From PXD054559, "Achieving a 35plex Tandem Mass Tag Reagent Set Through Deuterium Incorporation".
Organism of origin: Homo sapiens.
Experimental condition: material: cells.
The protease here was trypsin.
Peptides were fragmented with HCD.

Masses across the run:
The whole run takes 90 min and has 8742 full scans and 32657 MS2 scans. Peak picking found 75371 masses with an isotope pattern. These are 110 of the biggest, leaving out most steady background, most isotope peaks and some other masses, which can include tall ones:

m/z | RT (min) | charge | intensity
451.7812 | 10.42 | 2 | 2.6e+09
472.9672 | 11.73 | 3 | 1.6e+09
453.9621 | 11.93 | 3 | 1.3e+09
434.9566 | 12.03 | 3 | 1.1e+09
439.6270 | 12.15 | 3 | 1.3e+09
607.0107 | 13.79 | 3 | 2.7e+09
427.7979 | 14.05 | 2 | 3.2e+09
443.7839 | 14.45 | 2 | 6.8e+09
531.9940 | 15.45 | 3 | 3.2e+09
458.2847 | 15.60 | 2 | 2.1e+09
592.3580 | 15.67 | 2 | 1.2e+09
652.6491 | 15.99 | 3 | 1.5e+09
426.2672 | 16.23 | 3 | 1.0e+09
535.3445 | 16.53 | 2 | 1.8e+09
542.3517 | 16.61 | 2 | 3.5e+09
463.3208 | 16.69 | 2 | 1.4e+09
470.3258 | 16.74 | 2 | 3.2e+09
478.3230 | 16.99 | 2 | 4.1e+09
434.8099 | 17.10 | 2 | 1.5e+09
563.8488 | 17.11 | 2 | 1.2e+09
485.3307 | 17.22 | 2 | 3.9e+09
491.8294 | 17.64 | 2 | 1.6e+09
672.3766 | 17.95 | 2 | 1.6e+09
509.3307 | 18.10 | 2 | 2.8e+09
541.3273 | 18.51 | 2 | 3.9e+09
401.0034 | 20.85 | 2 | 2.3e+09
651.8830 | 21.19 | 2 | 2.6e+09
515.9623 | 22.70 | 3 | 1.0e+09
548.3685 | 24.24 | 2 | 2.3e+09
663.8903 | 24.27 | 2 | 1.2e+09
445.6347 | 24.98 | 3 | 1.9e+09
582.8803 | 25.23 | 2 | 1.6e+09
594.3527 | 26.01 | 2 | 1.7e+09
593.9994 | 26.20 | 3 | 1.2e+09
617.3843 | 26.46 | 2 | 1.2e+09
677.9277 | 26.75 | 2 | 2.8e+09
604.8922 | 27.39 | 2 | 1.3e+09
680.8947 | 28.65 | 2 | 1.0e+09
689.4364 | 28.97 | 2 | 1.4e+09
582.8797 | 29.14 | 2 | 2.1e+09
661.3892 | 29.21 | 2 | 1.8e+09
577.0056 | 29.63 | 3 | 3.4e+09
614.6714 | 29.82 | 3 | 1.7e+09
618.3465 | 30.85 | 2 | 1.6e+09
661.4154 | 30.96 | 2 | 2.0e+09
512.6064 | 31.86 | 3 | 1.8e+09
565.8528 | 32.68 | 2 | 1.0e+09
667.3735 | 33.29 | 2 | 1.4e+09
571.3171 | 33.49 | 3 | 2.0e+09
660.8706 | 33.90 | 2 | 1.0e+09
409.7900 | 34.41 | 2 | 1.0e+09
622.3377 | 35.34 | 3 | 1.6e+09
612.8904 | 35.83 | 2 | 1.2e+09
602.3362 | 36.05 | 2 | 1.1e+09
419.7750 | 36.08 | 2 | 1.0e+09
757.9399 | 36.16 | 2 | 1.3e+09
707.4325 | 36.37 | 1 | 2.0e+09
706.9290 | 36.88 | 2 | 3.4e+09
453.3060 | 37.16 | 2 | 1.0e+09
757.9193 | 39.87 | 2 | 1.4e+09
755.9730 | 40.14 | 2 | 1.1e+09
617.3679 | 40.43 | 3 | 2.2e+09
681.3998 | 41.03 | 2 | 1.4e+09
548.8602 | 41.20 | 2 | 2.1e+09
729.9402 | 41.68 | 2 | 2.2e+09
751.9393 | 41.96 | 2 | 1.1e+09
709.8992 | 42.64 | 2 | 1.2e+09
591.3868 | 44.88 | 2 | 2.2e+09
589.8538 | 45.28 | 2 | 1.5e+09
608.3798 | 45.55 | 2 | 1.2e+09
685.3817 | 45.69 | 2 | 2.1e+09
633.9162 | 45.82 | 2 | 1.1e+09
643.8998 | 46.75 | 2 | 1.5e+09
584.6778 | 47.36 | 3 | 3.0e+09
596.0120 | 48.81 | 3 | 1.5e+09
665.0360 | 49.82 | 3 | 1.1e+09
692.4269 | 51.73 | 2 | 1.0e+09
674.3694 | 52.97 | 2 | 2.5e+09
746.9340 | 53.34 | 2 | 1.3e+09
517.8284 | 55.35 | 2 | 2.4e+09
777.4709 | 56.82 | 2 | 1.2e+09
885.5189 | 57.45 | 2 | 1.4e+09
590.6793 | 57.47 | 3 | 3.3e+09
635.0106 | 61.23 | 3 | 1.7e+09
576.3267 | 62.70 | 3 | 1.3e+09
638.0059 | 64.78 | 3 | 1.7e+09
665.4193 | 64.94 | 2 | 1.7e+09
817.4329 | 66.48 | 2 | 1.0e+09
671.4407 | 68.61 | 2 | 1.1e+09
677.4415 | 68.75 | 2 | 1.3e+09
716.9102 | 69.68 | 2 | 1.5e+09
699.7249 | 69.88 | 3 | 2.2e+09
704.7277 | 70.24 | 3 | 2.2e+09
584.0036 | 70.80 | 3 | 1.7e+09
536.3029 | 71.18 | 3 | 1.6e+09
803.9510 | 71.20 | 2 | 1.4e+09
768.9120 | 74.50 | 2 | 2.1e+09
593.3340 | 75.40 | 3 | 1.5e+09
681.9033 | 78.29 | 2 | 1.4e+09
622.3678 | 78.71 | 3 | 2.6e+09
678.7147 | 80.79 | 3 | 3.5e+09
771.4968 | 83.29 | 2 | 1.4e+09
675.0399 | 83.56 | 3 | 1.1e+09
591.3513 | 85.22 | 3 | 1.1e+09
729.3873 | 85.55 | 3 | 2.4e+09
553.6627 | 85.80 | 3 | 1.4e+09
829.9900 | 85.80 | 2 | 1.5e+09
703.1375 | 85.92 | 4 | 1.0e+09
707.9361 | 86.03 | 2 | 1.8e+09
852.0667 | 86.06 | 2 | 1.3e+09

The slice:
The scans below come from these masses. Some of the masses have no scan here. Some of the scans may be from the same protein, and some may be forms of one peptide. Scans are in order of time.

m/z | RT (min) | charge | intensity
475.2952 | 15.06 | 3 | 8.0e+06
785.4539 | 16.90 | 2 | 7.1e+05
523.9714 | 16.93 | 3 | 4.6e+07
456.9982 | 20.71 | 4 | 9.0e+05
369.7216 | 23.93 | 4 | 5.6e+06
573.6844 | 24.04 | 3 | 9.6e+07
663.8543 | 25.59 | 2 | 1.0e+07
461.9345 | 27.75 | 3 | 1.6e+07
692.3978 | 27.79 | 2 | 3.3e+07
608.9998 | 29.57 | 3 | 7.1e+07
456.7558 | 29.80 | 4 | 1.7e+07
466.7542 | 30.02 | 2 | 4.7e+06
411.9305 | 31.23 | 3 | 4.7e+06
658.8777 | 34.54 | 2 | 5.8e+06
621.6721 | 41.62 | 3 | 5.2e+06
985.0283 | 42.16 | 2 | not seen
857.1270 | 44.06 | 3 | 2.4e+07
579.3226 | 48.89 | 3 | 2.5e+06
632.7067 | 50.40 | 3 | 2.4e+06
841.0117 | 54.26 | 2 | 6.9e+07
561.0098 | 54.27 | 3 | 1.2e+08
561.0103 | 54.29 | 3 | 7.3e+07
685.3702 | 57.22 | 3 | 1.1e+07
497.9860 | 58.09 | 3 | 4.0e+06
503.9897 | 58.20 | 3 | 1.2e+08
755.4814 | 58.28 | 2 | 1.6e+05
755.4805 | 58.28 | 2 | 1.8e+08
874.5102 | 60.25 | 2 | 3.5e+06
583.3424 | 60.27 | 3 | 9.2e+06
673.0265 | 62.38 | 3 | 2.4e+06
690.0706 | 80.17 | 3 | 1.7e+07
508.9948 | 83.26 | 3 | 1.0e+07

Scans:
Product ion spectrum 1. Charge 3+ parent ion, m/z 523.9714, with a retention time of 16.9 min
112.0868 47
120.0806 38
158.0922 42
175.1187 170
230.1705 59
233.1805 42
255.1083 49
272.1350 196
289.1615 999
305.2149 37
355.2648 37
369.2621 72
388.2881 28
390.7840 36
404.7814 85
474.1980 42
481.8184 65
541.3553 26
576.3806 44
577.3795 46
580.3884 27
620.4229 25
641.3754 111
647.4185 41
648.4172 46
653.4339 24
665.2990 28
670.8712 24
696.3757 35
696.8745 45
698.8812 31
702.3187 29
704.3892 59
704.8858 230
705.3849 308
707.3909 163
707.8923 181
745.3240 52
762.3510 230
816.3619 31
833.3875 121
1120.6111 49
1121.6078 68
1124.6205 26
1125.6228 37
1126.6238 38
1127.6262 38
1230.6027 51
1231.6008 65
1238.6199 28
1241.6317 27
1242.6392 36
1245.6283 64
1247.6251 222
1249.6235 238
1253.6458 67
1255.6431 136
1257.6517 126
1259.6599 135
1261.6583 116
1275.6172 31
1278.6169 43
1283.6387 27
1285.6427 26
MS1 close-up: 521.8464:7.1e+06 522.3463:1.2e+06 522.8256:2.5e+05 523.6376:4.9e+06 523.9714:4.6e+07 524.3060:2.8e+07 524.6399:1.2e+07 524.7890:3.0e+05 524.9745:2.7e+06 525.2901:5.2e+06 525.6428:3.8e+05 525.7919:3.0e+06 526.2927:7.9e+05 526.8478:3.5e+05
Ion assignments:
112.0868: imm R-NH3
120.0806: imm F
158.0922: y1-NH3
175.1187: y1
272.1350: y2-NH3
289.1615: y2
305.2149: intact tag
369.2621: b1^2
404.7814: b2^2
474.1980: internal-PGFGD
481.8184: b4^2
641.3754: b7^2
665.2990: y6
745.3240: y7-NH3
762.3510: y7
816.3619: y8-NH3
833.3875: y8
Ranking: {"(tmtpro)-K(tmtpro)APGFGDNR": "confident"}

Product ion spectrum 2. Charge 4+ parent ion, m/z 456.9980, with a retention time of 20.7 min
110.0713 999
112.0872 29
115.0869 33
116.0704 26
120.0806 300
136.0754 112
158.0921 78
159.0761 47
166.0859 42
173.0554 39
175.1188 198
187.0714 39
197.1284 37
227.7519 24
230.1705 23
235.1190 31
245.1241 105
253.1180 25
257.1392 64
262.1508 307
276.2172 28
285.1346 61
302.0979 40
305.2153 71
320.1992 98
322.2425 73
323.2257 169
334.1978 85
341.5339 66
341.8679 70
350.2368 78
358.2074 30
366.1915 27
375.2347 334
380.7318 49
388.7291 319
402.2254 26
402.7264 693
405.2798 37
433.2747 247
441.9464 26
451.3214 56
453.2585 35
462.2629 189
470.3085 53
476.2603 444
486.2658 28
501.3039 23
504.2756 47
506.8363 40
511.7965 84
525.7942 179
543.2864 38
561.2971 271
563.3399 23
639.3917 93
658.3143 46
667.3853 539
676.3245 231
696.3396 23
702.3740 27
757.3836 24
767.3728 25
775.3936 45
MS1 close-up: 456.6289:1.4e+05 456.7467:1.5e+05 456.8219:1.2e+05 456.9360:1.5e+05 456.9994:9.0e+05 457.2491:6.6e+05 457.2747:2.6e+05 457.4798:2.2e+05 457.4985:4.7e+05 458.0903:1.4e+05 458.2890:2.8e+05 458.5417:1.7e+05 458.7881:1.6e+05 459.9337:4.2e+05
Ion assignments:
110.0713: imm H
112.0872: imm R-NH3
120.0806: imm F
158.0921: y1-NH3
159.0761: internal-GE-CO
173.0554: internal-DG
175.1188: y1
187.0714: internal-GE
235.1190: internal-PH
245.1241: y2-NH3
257.1392: internal-HF-CO
262.1508: y2
285.1346: internal-HF
302.0979: internal-DGE
305.2153: intact tag
334.1978: b3^2
358.2074: y3-NH3
375.2347: y3
402.7264: b4^2
405.2798: a1
433.2747: b1
476.2603: b5^2
486.2658: y4-H2O
504.2756: y4
525.7942: b6^2
543.2864: y5-H2O
561.2971: y5
639.3917: a3
658.3143: y6-H2O
667.3853: b3
676.3245: y6
757.3836: y7-H2O
775.3936: y7
Ranking: {"(tmtpro)-QPHHFVVDGELSR": "confident"}

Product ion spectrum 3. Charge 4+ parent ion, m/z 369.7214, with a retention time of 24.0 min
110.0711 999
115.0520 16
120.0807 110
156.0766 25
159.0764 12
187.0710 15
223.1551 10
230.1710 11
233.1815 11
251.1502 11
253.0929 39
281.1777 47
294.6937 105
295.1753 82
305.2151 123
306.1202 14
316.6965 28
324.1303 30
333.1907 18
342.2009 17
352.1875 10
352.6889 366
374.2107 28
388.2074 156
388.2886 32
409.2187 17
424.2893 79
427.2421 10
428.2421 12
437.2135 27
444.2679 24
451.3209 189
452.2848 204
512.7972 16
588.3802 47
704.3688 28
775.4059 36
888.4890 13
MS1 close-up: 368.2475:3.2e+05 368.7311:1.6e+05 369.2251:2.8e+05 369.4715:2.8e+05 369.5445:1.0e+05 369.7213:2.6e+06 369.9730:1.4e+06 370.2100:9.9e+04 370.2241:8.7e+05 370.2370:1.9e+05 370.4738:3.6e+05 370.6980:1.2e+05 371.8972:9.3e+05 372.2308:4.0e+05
Ion assignments:
110.0711: imm H
120.0807: imm F
159.0764: internal-DA-CO
187.0710: internal-DA
223.1551: internal-LH-CO
251.1502: internal-LH
253.0929: internal-HD
294.6937: y2^2
295.1753: b2^2
305.2151: intact tag
324.1303: internal-HDA
342.2009: y6^3
352.6889: b3^2
388.2074: b4^2
424.2893: a1
437.2135: internal-HDAL
444.2679: y5^2
451.3209: y1
452.2848: b1
512.7972: y6^2
588.3802: y2
704.3688: b3
775.4059: b4
888.4890: b5
Ranking: {"(tmtpro)-FHDALHK(tmtpro)": "confident"}

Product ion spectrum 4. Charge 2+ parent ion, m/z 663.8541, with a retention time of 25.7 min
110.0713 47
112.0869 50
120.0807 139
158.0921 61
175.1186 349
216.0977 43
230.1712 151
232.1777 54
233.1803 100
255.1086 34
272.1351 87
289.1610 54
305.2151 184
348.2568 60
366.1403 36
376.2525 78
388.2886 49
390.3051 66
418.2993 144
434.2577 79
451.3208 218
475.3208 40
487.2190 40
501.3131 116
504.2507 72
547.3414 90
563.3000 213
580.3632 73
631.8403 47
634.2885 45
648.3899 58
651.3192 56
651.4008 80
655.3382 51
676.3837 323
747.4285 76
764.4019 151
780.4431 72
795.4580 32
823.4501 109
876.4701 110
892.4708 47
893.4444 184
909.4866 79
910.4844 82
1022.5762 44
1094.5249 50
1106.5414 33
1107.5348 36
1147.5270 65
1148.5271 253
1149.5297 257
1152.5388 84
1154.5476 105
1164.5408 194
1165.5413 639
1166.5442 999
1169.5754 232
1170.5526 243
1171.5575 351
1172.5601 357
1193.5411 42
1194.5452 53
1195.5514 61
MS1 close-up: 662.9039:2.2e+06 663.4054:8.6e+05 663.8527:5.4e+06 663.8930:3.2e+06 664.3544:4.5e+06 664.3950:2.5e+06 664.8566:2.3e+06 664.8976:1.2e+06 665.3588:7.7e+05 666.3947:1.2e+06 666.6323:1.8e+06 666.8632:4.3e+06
Ion assignments:
112.0869: imm R-NH3
120.0807: imm F
158.0921: y1-NH3
175.1186: y1
272.1351: y2-NH3
289.1610: y2
305.2151: intact tag
434.2577: b1
504.2507: y4
563.3000: b2
634.2885: y5-NH3
648.3899: a3
651.3192: y5
655.3382: precursor-NH3^2
676.3837: b3
764.4019: y6
795.4580: a4
823.4501: b4
892.4708: b5-H2O
893.4444: y7
910.4844: b5
Ranking: {"(tmtpro)-EEIFSQNR": "confident"}

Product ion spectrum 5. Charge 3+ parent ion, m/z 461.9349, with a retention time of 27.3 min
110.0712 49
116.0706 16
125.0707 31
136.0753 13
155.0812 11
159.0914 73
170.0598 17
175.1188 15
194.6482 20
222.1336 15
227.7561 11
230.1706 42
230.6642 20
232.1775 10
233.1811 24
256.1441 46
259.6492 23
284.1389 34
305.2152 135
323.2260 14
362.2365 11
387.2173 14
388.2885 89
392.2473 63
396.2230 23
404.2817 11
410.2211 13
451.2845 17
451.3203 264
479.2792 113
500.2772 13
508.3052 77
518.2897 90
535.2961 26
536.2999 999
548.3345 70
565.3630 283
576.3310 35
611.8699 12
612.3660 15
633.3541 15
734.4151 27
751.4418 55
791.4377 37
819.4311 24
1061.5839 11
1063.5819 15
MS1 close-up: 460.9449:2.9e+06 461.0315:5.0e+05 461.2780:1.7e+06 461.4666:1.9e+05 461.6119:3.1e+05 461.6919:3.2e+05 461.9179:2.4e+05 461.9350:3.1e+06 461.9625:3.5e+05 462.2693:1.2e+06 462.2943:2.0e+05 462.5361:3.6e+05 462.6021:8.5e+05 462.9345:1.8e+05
Ion assignments:
155.0812: internal-GP
159.0914: imm W
256.1441: internal-PW-CO
284.1389: internal-PW
305.2152: intact tag
392.2473: b1
451.2845: a2
451.3203: y1
479.2792: b2
508.3052: a3
518.2897: b3-H2O
536.2999: b3
548.3345: y2-NH3
565.3630: y2
633.3541: b4
734.4151: y3-NH3
751.4418: y3
791.4377: a5
819.4311: b5
Ranking: {"(tmtpro)-SSGPWNK(tmtpro)": "confident"}

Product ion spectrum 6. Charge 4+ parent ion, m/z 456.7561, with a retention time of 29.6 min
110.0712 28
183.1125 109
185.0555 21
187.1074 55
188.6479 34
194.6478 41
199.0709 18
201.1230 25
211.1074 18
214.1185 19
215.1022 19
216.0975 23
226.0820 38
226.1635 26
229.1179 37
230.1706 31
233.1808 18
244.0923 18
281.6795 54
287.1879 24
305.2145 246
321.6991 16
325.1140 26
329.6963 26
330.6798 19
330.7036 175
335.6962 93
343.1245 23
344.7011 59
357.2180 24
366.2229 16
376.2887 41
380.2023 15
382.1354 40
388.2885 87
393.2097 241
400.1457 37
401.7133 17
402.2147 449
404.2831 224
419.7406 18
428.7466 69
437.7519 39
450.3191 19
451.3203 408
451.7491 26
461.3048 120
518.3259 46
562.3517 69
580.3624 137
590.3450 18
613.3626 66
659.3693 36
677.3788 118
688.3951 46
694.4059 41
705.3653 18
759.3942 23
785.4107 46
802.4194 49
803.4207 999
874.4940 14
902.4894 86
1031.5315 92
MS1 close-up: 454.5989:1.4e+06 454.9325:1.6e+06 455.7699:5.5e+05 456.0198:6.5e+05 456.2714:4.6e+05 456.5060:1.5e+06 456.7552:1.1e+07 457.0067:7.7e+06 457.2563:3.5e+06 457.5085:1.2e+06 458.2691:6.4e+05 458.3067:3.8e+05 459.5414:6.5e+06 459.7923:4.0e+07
Ion assignments:
187.1074: internal-DV-CO
201.1230: internal-VE-CO
211.1074: internal-VE-H2O
214.1185: internal-VN
215.1022: internal-DV
216.0975: internal-NE-CO
226.0820: internal-NE-H2O
226.1635: y1^2
229.1179: internal-VE
244.0923: internal-NE
281.6795: y2-H2O^2
305.2145: intact tag
343.1245: internal-GT(-h2o)SD
376.2887: a1
404.2831: b1
451.3203: y1
461.3048: b2
518.3259: b3
562.3517: y2-H2O
580.3624: y2
677.3788: y3-NH3
688.3951: b5
694.4059: y3
785.4107: b6-H2O
803.4207: b6
874.4940: a7
902.4894: b7
1031.5315: b8
Ranking: {"(tmtpro)-VGGT(-h2o)SDVEVNEK(tmtpro)": "possible", "(tmtpro)-VGGTS(-h2o)DVEVNEK(tmtpro)": "unlikely"}
These differ only in where the modification sits.

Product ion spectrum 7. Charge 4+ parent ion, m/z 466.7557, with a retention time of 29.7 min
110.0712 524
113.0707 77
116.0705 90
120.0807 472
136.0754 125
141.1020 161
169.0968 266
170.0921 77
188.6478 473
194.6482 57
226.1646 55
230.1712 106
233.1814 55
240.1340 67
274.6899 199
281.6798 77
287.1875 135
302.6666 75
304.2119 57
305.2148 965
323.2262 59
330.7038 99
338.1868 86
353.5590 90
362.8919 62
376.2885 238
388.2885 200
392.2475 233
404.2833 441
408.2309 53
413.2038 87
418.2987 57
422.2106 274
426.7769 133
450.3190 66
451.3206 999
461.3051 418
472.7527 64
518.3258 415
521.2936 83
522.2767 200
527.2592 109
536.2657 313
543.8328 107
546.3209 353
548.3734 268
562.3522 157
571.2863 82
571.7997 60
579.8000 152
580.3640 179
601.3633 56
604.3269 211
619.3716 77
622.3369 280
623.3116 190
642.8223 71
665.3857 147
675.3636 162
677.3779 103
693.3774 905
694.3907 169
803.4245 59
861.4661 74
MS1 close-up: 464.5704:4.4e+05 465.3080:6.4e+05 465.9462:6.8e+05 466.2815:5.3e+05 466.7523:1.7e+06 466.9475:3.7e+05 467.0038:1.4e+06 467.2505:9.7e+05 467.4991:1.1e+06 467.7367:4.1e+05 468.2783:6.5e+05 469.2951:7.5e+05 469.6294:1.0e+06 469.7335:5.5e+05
Ion assignments:
226.1646: y1^2
281.6798: y2-H2O^2
305.2148: intact tag
376.2885: a1
404.2833: b1
451.3206: y1
461.3051: b2
472.7527: y5^2
518.3258: b3
562.3522: y2-H2O
571.2863: y7-NH3^2
579.8000: y7^2
580.3640: y2
601.3633: b4-H2O
619.3716: b4
623.3116: y8^2
677.3779: y3-NH3
803.4245: b6-H2O
Ranking: {"(tmtpro)-VGGTSDVEVNEK(tmtpro) + a sodium ion in place of a proton (+21.982 Da) (site open)": "probable"}

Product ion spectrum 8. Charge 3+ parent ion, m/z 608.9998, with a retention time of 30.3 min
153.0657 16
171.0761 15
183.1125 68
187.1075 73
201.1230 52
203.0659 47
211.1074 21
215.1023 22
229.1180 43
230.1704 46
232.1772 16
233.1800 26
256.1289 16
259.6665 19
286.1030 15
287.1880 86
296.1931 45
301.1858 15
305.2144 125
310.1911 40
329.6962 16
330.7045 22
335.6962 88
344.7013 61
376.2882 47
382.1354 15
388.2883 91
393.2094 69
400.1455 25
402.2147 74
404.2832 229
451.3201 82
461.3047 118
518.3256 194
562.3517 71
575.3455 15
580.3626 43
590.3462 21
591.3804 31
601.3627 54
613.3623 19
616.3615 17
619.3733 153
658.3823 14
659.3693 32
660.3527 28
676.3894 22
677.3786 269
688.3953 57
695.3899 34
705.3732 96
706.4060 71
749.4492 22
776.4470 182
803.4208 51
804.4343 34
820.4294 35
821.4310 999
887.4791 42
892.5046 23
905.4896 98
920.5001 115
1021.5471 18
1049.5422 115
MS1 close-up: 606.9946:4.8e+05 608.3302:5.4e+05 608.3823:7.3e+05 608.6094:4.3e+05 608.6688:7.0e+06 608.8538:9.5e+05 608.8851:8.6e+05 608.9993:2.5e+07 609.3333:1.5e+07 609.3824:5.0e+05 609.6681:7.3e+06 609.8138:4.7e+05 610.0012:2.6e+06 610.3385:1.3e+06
Against scan 7, this peptide measures about 39.02 Da lighter. Shared peaks include scan 7's b1, b2, b3, b4, y1 and y2.
Ion assignments:
187.1075: internal-DV-CO
201.1230: internal-VE-CO
203.0659: internal-SD
211.1074: internal-VE-H2O
215.1023: internal-DV
229.1180: internal-VE
305.2144: intact tag
376.2882: a1
404.2832: b1
451.3201: y1
461.3047: b2
518.3256: b3
562.3517: y2-H2O
580.3626: y2
591.3804: a4
601.3627: b4-H2O
619.3733: b4
659.3693: y3-H2O
660.3527: y3-NH3
677.3786: y3
688.3953: b5-H2O
706.4060: b5
776.4470: y4
803.4208: b6-H2O
821.4310: b6
887.4791: y5-H2O
892.5046: a7
905.4896: y5
920.5001: b7
1021.5471: a8
1049.5422: b8
Ranking: {"(tmtpro)-VGGTSDVEVN(-nh3)EK(tmtpro)": "likely"}

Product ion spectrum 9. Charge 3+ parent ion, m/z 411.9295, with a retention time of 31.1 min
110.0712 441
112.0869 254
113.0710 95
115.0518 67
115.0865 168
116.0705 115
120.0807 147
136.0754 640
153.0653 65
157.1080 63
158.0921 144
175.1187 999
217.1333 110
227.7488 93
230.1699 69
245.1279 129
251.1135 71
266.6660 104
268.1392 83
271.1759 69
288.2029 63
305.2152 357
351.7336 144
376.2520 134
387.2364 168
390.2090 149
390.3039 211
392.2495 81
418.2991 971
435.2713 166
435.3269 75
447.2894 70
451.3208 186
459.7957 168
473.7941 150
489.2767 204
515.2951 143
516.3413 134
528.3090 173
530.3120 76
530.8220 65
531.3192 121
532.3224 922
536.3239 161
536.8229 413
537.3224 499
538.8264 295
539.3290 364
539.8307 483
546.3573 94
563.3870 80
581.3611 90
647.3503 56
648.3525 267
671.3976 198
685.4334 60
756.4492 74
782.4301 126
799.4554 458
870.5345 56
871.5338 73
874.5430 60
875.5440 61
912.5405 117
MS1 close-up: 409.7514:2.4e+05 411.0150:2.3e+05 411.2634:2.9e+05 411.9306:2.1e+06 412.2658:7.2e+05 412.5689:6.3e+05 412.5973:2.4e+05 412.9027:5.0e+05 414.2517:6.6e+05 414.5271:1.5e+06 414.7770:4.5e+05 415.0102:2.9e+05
Ion assignments:
112.0869: imm R-NH3
120.0807: imm F
157.1080: y1-H2O
158.0921: y1-NH3
175.1187: y1
266.6660: y4^2
271.1759: y2-NH3
288.2029: y2
305.2152: intact tag
351.7336: b3^2
390.3039: a1
418.2991: b1
435.2713: y3
473.7941: b5^2
515.2951: y4-NH3
532.3224: y4
546.3573: b2
671.3976: y5-NH3
685.4334: b3-NH3
799.4554: y6-NH3
Ranking: {"(tmtpro)-LQRPFLR": "confident"}

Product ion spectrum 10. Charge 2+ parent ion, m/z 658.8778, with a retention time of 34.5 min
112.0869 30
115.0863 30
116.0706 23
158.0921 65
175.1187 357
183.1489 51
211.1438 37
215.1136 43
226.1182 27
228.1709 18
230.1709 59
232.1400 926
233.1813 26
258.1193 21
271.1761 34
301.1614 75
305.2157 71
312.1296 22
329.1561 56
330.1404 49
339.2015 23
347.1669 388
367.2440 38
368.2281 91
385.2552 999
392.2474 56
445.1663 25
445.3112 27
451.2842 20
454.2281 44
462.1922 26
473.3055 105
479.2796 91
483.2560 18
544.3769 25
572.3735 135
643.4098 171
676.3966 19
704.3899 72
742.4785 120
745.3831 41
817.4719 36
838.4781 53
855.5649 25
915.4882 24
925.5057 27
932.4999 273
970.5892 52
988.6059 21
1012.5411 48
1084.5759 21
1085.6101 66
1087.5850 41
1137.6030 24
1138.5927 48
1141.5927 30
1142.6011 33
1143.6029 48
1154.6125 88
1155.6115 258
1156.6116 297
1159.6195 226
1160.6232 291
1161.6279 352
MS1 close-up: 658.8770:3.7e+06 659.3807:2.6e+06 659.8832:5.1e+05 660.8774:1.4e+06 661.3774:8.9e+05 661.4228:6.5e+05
Ion assignments:
112.0869: imm R-NH3
158.0921: y1-NH3
175.1187: y1
271.1761: y2-NH3
305.2157: intact tag
339.2015: internal-PQL
367.2440: y3-H2O
368.2281: y3-NH3
385.2552: y3
392.2474: b1
451.2842: a2
454.2281: internal-PQLD
479.2796: b2
483.2560: y4-NH3
676.3966: a4
704.3899: b4
817.4719: b5
838.4781: y7
925.5057: y8
932.4999: b6
Ranking: {"(tmtpro)-SSPQLDPLR": "confident"}

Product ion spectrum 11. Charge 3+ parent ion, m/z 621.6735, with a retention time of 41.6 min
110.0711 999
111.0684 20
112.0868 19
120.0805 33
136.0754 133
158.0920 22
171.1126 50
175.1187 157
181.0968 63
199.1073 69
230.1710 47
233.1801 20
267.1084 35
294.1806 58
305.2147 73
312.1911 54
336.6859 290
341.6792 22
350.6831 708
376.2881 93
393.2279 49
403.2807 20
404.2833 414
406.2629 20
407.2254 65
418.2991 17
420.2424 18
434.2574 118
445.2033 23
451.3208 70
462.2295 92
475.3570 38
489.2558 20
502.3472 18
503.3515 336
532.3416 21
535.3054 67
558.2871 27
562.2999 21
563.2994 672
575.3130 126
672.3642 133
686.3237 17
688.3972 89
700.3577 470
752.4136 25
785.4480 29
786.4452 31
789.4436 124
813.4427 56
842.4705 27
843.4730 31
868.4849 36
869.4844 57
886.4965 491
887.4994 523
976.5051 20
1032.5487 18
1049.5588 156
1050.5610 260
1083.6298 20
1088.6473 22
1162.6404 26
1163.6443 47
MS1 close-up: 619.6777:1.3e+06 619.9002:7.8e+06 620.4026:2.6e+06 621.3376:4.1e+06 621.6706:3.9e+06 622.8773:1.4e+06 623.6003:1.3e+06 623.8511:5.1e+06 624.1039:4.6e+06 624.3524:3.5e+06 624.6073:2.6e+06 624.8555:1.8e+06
Ion assignments:
110.0711: imm H
112.0868: imm R-NH3
136.0754: imm Y
158.0920: y1-NH3
171.1126: internal-IG
175.1187: y1
181.0968: internal-PT-H2O
199.1073: internal-PT
267.1084: internal-EH
294.1806: internal-PTI-H2O
305.2147: intact tag
312.1911: internal-PTI
341.6792: b3-H2O^2
350.6831: b3^2
406.2629: a1
407.2254: b4^2
434.2574: b1
445.2033: y4-NH3
462.2295: y4
535.3054: a2
558.2871: y5-NH3
563.2994: b2
575.3130: y5
672.3642: a3
688.3972: y6
700.3577: b3
785.4480: a4
786.4452: a4 iso1
789.4436: y7
813.4427: b4
868.4849: y8-H2O
869.4844: y8-H2O iso1
886.4965: y8
887.4994: y8 iso1
976.5051: b5
1049.5588: y9
1050.5610: y9 iso1
1162.6404: y10
1163.6443: y10 iso1
Ranking: {"(tmtpro)-EEHIYPTIIGTER at M+1": "confident"}

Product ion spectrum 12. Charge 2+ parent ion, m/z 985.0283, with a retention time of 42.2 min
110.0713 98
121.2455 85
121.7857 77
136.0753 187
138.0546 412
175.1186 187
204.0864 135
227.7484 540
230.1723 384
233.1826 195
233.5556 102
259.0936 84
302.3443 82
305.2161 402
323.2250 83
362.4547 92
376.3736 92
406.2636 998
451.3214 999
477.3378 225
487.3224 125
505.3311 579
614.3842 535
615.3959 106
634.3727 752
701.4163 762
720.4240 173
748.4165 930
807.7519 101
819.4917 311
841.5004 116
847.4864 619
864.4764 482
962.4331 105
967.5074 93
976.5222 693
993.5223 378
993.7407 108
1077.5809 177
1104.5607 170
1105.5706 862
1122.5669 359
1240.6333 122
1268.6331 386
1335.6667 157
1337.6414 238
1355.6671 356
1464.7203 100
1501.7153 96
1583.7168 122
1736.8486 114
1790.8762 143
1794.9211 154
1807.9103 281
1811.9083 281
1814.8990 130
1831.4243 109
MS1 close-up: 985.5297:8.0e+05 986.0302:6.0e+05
Ion assignments:
136.0753: imm Y
259.0936: internal-EE
305.2161: intact tag
406.2636: b1
451.3214: y1
477.3378: a2
487.3224: b2-H2O
505.3311: b2
614.3842: y2
634.3727: b3
701.4163: y3
720.4240: a4
748.4165: b4
819.4917: a5
847.4864: b5
864.4764: y4
976.5222: b6
993.5223: y5
1077.5809: a7
1104.5607: y6-H2O
1105.5706: b7
1122.5669: y6
1240.6333: a8
1268.6331: b8
1335.6667: y8
1355.6671: b9
1464.7203: y9
1501.7153: b10-NH3
Ranking: {"(tmtpro)-TVENVEEYSYK(tmtpro)": "confident"}

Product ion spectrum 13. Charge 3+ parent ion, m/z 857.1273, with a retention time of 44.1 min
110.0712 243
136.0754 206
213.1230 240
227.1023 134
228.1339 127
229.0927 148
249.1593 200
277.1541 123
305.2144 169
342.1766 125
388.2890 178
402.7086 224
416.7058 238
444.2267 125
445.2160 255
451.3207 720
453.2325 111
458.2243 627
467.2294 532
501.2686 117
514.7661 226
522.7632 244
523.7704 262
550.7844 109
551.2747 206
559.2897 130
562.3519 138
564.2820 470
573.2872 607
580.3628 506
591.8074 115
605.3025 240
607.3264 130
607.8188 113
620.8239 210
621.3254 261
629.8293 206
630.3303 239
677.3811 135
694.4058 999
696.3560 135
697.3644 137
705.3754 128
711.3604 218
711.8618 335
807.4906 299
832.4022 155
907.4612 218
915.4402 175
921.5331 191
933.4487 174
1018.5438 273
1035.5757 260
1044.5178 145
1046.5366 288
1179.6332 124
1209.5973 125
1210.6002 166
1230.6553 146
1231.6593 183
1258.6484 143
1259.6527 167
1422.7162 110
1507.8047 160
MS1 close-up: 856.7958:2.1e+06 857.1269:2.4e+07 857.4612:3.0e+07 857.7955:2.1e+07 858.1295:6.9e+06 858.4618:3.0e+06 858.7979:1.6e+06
Ion assignments:
110.0712: imm H
136.0754: imm Y
213.1230: b2
227.1023: internal-PE
228.1339: internal-IN
229.0927: internal-NN
249.1593: internal-IY-CO
277.1541: internal-IY
305.2144: intact tag
342.1766: internal-INN
451.3207: y1
522.7632: b9^2
562.3519: y2-H2O
564.2820: b10-H2O^2
573.2872: b10^2
580.3628: y2
620.8239: b11-H2O^2
621.3254: b11-NH3^2
629.8293: b11^2
630.3303: b11^2 iso1
677.3811: y3-NH3
694.4058: y3
696.3560: b6
711.3604: b12^2
711.8618: b12^2 iso1
807.4906: y4
907.4612: b8
921.5331: y5
1018.5438: y6-NH3
1035.5757: y6
1044.5178: b9
1230.6553: a11
1231.6593: a11 iso1
1258.6484: b11
1259.6527: b11 iso1
Ranking: {"(ac)-AVPETRPNHTIYINNLNEK(tmtpro)": "confident"}

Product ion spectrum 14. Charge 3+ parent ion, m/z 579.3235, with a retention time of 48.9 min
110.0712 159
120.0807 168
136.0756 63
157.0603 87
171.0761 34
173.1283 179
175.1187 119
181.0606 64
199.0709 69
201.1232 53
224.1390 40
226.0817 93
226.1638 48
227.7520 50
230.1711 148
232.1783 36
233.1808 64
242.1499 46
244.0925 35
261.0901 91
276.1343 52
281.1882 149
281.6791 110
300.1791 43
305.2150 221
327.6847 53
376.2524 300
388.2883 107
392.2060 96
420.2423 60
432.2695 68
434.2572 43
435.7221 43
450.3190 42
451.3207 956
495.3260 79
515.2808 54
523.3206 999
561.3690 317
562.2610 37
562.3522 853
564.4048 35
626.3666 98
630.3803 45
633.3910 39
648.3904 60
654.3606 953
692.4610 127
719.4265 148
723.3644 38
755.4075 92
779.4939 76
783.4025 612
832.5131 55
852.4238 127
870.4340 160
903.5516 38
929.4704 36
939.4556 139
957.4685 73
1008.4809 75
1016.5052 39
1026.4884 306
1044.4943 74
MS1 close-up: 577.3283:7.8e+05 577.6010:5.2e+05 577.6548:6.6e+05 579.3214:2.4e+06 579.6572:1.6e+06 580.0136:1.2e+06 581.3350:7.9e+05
Ion assignments:
120.0807: imm F
173.1283: internal-SL-CO
201.1232: internal-SL
226.1638: y1^2
242.1499: internal-LQ
261.0901: internal-ME
281.6791: y2-NH3^2
305.2150: intact tag
376.2524: b1
451.3207: y1
495.3260: a2
523.3206: b2
561.3690: y2-H2O
562.3522: y2-NH3
626.3666: a3
654.3606: b3
692.4610: y3
755.4075: a4
779.4939: y4
783.4025: b4
852.4238: b5-H2O
870.4340: b5
929.4704: a6
939.4556: b6-H2O
957.4685: b6
1016.5052: a7
1026.4884: b7-H2O
1044.4943: b7
Ranking: {"(tmtpro)-AFMESSSLQK(tmtpro)": "confident"}

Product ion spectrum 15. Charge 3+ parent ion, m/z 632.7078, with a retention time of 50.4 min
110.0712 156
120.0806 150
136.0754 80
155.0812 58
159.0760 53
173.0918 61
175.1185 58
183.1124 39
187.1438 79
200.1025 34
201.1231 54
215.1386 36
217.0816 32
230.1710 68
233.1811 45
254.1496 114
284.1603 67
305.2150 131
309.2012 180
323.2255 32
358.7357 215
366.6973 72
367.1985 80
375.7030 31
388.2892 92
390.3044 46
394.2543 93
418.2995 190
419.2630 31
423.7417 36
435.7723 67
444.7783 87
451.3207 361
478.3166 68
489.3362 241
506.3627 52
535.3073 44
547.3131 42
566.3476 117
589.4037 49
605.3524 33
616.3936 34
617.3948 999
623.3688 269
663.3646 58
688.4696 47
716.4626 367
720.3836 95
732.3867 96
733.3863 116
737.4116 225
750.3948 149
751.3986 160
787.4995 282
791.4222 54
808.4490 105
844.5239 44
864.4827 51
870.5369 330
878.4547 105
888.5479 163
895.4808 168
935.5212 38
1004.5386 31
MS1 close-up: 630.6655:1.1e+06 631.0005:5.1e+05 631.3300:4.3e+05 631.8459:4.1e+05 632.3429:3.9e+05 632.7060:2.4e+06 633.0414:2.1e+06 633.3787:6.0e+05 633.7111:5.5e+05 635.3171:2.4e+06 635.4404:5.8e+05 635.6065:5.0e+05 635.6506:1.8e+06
Ion assignments:
155.0812: internal-AT-H2O
159.0760: internal-SA
173.0918: internal-AT
183.1124: internal-IS-H2O
187.1438: internal-TI-CO
200.1025: internal-AQ
201.1231: internal-IS
215.1386: internal-TI
305.2150: intact tag
390.3044: a1
418.2995: b1
451.3207: y1
489.3362: b2
566.3476: y2
589.4037: a3
605.3524: y3-H2O
617.3948: b3
623.3688: y3
688.4696: a4
716.4626: b4
720.3836: y4-NH3
737.4116: y4
787.4995: b5
791.4222: y5-NH3
808.4490: y5
870.5369: b6-H2O
878.4547: y6-NH3
888.5479: b6
895.4808: y6
Ranking: {"(tmtpro)-IAQVATISANGDK(tmtpro)": "confident"}

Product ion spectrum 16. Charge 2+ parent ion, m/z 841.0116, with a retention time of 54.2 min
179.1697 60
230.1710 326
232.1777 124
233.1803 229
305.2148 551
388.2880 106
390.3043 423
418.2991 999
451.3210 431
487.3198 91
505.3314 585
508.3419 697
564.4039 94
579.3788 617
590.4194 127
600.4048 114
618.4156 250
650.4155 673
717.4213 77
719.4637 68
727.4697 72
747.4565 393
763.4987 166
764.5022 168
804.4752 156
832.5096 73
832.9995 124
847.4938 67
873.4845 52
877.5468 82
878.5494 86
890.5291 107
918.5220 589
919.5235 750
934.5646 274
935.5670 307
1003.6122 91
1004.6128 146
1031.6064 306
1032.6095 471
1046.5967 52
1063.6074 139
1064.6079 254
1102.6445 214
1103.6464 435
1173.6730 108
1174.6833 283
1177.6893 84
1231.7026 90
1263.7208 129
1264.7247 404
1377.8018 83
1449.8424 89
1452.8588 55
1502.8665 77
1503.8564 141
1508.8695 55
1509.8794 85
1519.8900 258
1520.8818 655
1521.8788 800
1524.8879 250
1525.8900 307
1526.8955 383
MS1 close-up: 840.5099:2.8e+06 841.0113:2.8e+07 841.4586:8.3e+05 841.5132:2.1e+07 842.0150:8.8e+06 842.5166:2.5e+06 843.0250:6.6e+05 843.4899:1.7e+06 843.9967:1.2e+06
Ion assignments:
305.2148: intact tag
390.3043: a1
418.2991: b1
451.3210: y1
487.3198: b2-H2O
505.3314: b2
508.3419: y2
579.3788: y3
590.4194: a3
600.4048: b3-H2O
618.4156: b3
650.4155: y4
719.4637: a4
747.4565: b4
763.4987: y5
804.4752: b5
877.5468: y6
878.5494: y6 iso1
890.5291: a6
918.5220: b6
934.5646: y7
935.5670: y7 iso1
1003.6122: a7
1031.6064: b7
1063.6074: y8
1102.6445: b8
1173.6730: b9
1263.7208: y10
Ranking: {"(tmtpro)-ISIEGNIAAGK(tmtpro)": "confident"}

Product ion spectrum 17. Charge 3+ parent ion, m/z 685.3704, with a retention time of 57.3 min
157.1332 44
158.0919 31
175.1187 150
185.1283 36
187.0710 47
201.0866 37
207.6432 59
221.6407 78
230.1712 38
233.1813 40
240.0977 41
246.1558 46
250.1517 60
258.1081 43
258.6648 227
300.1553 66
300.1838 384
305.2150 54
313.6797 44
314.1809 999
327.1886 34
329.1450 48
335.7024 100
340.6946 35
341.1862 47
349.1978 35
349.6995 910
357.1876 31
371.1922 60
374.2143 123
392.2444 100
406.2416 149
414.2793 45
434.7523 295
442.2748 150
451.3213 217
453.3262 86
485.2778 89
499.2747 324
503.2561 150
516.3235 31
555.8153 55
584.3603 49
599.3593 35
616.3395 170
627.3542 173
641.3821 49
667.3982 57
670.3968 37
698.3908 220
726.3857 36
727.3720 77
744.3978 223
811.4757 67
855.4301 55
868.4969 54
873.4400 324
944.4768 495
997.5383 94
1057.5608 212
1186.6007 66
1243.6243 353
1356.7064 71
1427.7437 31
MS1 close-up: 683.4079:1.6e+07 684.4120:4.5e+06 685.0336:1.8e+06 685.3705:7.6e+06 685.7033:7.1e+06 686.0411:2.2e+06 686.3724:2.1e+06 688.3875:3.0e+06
Ion assignments:
157.1332: internal-AL-CO
158.0919: y1-NH3
175.1187: y1
185.1283: internal-AL
187.0710: internal-GE
201.0866: internal-AE
221.6407: b1^2
240.0977: internal-EQ-H2O
246.1558: y2
250.1517: b2^2
258.1081: internal-EQ
300.1553: internal-LGE
305.2150: intact tag
314.1809: b3^2
329.1450: internal-AEQ
340.6946: b4-H2O^2
341.1862: b4-NH3^2
349.6995: b4^2
357.1876: y3-NH3
371.1922: internal-EQL
374.2143: y3
406.2416: b5^2
414.2793: a1
434.7523: b6^2
442.2748: b1
499.2747: b7^2
503.2561: y4
555.8153: b8^2
599.3593: a3
616.3395: y5
627.3542: b3
670.3968: a4
698.3908: b4
726.3857: y6-H2O
727.3720: y6-NH3
744.3978: y6
811.4757: b5
855.4301: y7-H2O
868.4969: b6
873.4400: y7
944.4768: y8
997.5383: b7
1057.5608: y9
1186.6007: y10
1243.6243: y11
1356.7064: y12
1427.7437: y13
Ranking: {"(tmtpro)-HGQALGELAEQLEQAR": "confident"}

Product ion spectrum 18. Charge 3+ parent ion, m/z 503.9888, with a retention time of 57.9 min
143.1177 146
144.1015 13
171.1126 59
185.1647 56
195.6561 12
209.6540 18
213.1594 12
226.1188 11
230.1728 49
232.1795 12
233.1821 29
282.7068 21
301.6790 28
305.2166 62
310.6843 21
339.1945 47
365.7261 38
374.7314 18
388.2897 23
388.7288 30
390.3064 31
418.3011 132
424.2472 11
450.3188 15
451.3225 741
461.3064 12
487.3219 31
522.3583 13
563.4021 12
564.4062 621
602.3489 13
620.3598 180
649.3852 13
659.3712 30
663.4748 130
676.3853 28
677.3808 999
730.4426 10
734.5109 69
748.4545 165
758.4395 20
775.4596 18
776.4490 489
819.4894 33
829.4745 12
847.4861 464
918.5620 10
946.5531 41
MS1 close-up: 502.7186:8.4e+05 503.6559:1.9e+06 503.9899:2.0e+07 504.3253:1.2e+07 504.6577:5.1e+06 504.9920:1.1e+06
Ion assignments:
143.1177: internal-VA-CO
171.1126: internal-VA
185.1647: internal-VL-CO
213.1594: internal-VL
282.7068: y2^2
305.2166: intact tag
390.3064: a1
418.3011: b1
451.3225: y1
487.3219: b2-H2O
564.4062: y2
602.3489: b3-H2O
620.3598: b3
649.3852: a4
659.3712: b4-H2O
663.4748: y3
677.3808: b4
734.5109: y4
748.4545: a5
758.4395: b5-H2O
776.4490: b5
819.4894: a6
829.4745: b6-H2O
847.4861: b6
918.5620: a7
946.5531: b7
Ranking: {"(tmtpro)-LSDGVAVLK(tmtpro)": "confident"}

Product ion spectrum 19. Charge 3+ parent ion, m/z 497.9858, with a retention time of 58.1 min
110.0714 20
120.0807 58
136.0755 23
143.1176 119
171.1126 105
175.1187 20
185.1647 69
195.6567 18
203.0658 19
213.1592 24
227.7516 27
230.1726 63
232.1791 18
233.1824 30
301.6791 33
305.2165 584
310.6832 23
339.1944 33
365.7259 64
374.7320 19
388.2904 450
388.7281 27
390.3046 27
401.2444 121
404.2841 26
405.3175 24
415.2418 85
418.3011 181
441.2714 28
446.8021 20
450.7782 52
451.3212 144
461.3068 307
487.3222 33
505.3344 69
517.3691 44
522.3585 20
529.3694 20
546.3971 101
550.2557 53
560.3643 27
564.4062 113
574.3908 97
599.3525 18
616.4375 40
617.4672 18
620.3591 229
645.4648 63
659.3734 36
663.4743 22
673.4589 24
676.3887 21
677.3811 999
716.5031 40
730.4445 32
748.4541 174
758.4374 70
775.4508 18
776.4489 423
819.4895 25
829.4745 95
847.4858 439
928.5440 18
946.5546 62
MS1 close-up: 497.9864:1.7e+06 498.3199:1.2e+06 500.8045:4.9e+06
Ion assignments: nothing assigned
Ranking: no reliable match

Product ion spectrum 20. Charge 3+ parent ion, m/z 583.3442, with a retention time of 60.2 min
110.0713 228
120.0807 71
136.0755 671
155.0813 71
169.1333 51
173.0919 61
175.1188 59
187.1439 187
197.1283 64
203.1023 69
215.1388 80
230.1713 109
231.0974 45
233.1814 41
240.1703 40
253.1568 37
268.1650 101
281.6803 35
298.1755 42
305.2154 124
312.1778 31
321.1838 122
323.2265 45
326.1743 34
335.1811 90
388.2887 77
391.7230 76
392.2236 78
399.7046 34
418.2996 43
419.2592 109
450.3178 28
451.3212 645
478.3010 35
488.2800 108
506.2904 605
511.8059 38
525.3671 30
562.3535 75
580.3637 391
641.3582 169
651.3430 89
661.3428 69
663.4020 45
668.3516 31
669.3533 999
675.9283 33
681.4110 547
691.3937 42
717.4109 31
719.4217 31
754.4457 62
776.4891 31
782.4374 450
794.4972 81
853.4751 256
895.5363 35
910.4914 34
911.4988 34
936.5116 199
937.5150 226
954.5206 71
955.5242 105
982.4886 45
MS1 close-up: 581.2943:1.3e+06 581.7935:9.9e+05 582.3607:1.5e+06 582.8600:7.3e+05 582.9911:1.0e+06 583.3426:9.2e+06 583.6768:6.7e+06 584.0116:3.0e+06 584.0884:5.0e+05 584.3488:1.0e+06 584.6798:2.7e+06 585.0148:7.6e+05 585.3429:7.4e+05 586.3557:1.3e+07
Ion assignments:
136.0755: imm Y
155.0813: internal-AT-H2O
173.0919: internal-AT
187.1439: internal-TL-CO
197.1283: internal-TL-H2O
203.1023: internal-TE-CO
215.1388: internal-TL
231.0974: internal-TE
281.6803: y2-H2O^2
305.2154: intact tag
419.2592: b1
451.3212: y1
488.2800: b2-H2O
506.2904: b2
562.3535: y2-H2O
580.3637: y2
641.3582: a3
651.3430: b3-H2O
663.4020: y3-H2O
669.3533: b3
681.4110: y3
754.4457: a4
776.4891: y4-H2O
782.4374: b4
794.4972: y4
853.4751: b5
895.5363: y5
936.5116: b6-H2O
937.5150: b6-H2O iso1
954.5206: b6
Ranking: {"(tmtpro)-NSYLATLTEK(tmtpro)": "confident"}

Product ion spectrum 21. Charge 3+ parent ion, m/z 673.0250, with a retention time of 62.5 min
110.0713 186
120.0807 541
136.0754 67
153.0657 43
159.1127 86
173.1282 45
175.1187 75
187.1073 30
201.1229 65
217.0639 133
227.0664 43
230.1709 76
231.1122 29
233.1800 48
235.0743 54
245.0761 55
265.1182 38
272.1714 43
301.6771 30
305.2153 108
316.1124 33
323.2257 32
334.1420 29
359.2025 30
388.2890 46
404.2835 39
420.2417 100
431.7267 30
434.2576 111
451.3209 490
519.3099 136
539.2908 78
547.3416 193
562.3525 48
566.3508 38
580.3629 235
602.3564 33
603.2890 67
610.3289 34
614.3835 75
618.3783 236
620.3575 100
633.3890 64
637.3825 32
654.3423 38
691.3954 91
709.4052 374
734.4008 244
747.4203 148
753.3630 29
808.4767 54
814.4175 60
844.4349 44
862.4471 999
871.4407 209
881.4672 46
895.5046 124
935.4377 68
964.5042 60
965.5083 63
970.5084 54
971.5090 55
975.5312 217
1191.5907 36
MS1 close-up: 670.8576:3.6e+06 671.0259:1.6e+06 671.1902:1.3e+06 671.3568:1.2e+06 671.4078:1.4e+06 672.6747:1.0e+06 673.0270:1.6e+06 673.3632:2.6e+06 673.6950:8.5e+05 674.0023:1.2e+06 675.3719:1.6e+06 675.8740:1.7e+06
Ion assignments:
159.1127: internal-SV-CO
187.1073: internal-SV
217.0639: internal-M(ox)S-H2O
227.0664: internal-ED-H2O
235.0743: internal-M(ox)S
245.0761: internal-ED
305.2153: intact tag
316.1124: internal-AED
334.1420: internal-M(ox)SV
434.2576: b1
451.3209: y1
547.3416: b2
562.3525: y2-H2O
580.3629: y2
618.3783: b3
691.3954: y3-H2O
709.4052: y3
747.4203: b4
808.4767: y4
844.4349: b5-H2O
862.4471: b5
895.5046: y5
975.5312: b6
1191.5907: b8-H2O
Ranking: {"(tmtpro)-ELAEDIM(ox)SVEEK(tmtpro)": "confident"}

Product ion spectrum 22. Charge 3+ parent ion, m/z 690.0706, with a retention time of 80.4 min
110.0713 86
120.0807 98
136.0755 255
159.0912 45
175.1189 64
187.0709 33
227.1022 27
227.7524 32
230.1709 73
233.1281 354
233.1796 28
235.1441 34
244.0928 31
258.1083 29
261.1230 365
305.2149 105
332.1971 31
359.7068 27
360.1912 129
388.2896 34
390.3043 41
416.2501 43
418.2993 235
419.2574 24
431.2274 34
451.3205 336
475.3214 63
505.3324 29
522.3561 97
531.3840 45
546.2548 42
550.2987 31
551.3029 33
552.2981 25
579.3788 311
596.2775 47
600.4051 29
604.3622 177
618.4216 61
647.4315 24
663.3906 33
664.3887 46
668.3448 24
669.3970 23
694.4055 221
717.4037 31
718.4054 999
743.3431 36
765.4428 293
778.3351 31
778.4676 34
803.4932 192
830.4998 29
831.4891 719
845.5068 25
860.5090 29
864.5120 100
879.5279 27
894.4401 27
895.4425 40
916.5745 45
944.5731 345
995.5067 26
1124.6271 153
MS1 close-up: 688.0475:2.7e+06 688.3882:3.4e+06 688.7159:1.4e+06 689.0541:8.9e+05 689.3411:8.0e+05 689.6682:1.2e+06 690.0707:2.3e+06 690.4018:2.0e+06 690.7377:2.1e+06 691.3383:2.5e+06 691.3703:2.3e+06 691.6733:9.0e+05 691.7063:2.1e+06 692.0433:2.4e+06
Ion assignments:
136.0755: imm Y
187.0709: internal-GE
233.1281: internal-PY-CO
244.0928: internal-EN
261.1230: internal-PY
305.2149: intact tag
360.1912: internal-PYV
390.3043: a1
418.2993: b1
431.2274: internal-PYVA
451.3205: y1
475.3214: b2
505.3324: y2-NH3
522.3561: y2
546.2548: internal-PYVAD
579.3788: y3
604.3622: b3
694.4055: y4
718.4054: b4
765.4428: y5
803.4932: a5
831.4891: b5
864.5120: y6
916.5745: a6
944.5731: b6
1124.6271: y8
Ranking: {"(tmtpro)-LGENIIPYVADGAK(tmtpro)": "confident"}

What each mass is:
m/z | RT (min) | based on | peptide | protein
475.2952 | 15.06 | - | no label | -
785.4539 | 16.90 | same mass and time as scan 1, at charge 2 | (tmtpro)-K(tmtpro)APGFGDNR | HSPD1
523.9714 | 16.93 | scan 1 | (tmtpro)-K(tmtpro)APGFGDNR | HSPD1
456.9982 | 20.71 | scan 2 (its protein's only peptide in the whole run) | (tmtpro)-QPHHFVVDGELSR | NAB1 (rests on one peptide)
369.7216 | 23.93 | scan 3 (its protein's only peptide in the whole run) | (tmtpro)-FHDALHK(tmtpro) | LIG4 (rests on one peptide)
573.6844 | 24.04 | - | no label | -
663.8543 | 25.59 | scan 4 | (tmtpro)-EEIFSQNR | MYH14
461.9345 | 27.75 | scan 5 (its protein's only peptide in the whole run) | (tmtpro)-SSGPWNK(tmtpro) | CDV3 (rests on one peptide)
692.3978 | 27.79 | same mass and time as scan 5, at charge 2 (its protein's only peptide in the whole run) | (tmtpro)-SSGPWNK(tmtpro) | CDV3 (rests on one peptide)
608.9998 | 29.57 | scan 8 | (tmtpro)-VGGTSDVEVN(-nh3)EK(tmtpro) (uncertain) | HSPD1, if the peptide is right
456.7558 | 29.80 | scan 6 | (tmtpro)-VGGT(-h2o)SDVEVNEK(tmtpro) (site uncertain) | HSPD1
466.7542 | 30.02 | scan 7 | (tmtpro)-VGGTSDVEVNEK(tmtpro) with a sodium ion in place of a proton (+21.982 Da) (unlocalised) | HSPD1
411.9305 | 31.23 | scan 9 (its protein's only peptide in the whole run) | (tmtpro)-LQRPFLR | MARVELD1 (rests on one peptide)
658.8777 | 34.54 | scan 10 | (tmtpro)-SSPQLDPLR | LSM14A
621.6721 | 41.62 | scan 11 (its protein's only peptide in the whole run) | (tmtpro)-EEHIYPTIIGTER at M+1 | PUS1 (rests on one peptide)
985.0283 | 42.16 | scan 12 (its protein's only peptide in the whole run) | (tmtpro)-TVENVEEYSYK(tmtpro) | MAP3K4 (rests on one peptide)
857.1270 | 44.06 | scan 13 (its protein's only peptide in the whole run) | (ac)-AVPETRPNHTIYINNLNEK(tmtpro) | SNRPA (rests on one peptide)
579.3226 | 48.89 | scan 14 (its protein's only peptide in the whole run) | (tmtpro)-AFMESSSLQK(tmtpro) | MKS1 (rests on one peptide)
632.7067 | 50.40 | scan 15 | (tmtpro)-IAQVATISANGDK(tmtpro) | HSPD1
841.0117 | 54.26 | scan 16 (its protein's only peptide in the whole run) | (tmtpro)-ISIEGNIAAGK(tmtpro) | DCK (rests on one peptide)
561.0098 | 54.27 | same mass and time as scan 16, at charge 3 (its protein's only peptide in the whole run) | (tmtpro)-ISIEGNIAAGK(tmtpro) | DCK (rests on one peptide)
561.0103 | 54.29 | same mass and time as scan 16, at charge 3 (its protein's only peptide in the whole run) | (tmtpro)-ISIEGNIAAGK(tmtpro) | DCK (rests on one peptide)
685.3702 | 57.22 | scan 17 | (tmtpro)-HGQALGELAEQLEQAR | MYH14
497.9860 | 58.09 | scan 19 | no label | -
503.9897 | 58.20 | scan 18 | (tmtpro)-LSDGVAVLK(tmtpro) | HSPD1
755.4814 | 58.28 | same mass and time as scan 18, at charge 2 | (tmtpro)-LSDGVAVLK(tmtpro) | HSPD1
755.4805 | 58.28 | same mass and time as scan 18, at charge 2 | (tmtpro)-LSDGVAVLK(tmtpro) | HSPD1
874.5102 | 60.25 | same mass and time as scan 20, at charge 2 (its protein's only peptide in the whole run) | (tmtpro)-NSYLATLTEK(tmtpro) | RFWD3 (rests on one peptide)
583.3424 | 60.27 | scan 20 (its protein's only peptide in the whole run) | (tmtpro)-NSYLATLTEK(tmtpro) | RFWD3 (rests on one peptide)
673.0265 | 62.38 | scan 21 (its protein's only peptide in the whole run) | (tmtpro)-ELAEDIM(ox)SVEEK(tmtpro) | TTC19 (rests on one peptide)
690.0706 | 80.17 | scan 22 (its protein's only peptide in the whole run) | (tmtpro)-LGENIIPYVADGAK(tmtpro) | THADA (rests on one peptide)
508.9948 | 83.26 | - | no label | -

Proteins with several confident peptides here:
- Scans 1, 6, 7, 15 and 18: 4 peptides of 60 kDa heat shock protein, mitochondrial (HSPD1, P10809). These scans cover residues 168-180, 301-309 and 397-417 of its 573 residues. Scan 8 may belong here too.
- Scans 4 and 17: 2 peptides of Myosin-14 (MYH14, Q7Z406). These scans cover residues 1218-1233 and 1686-1693 of its 1995 residues.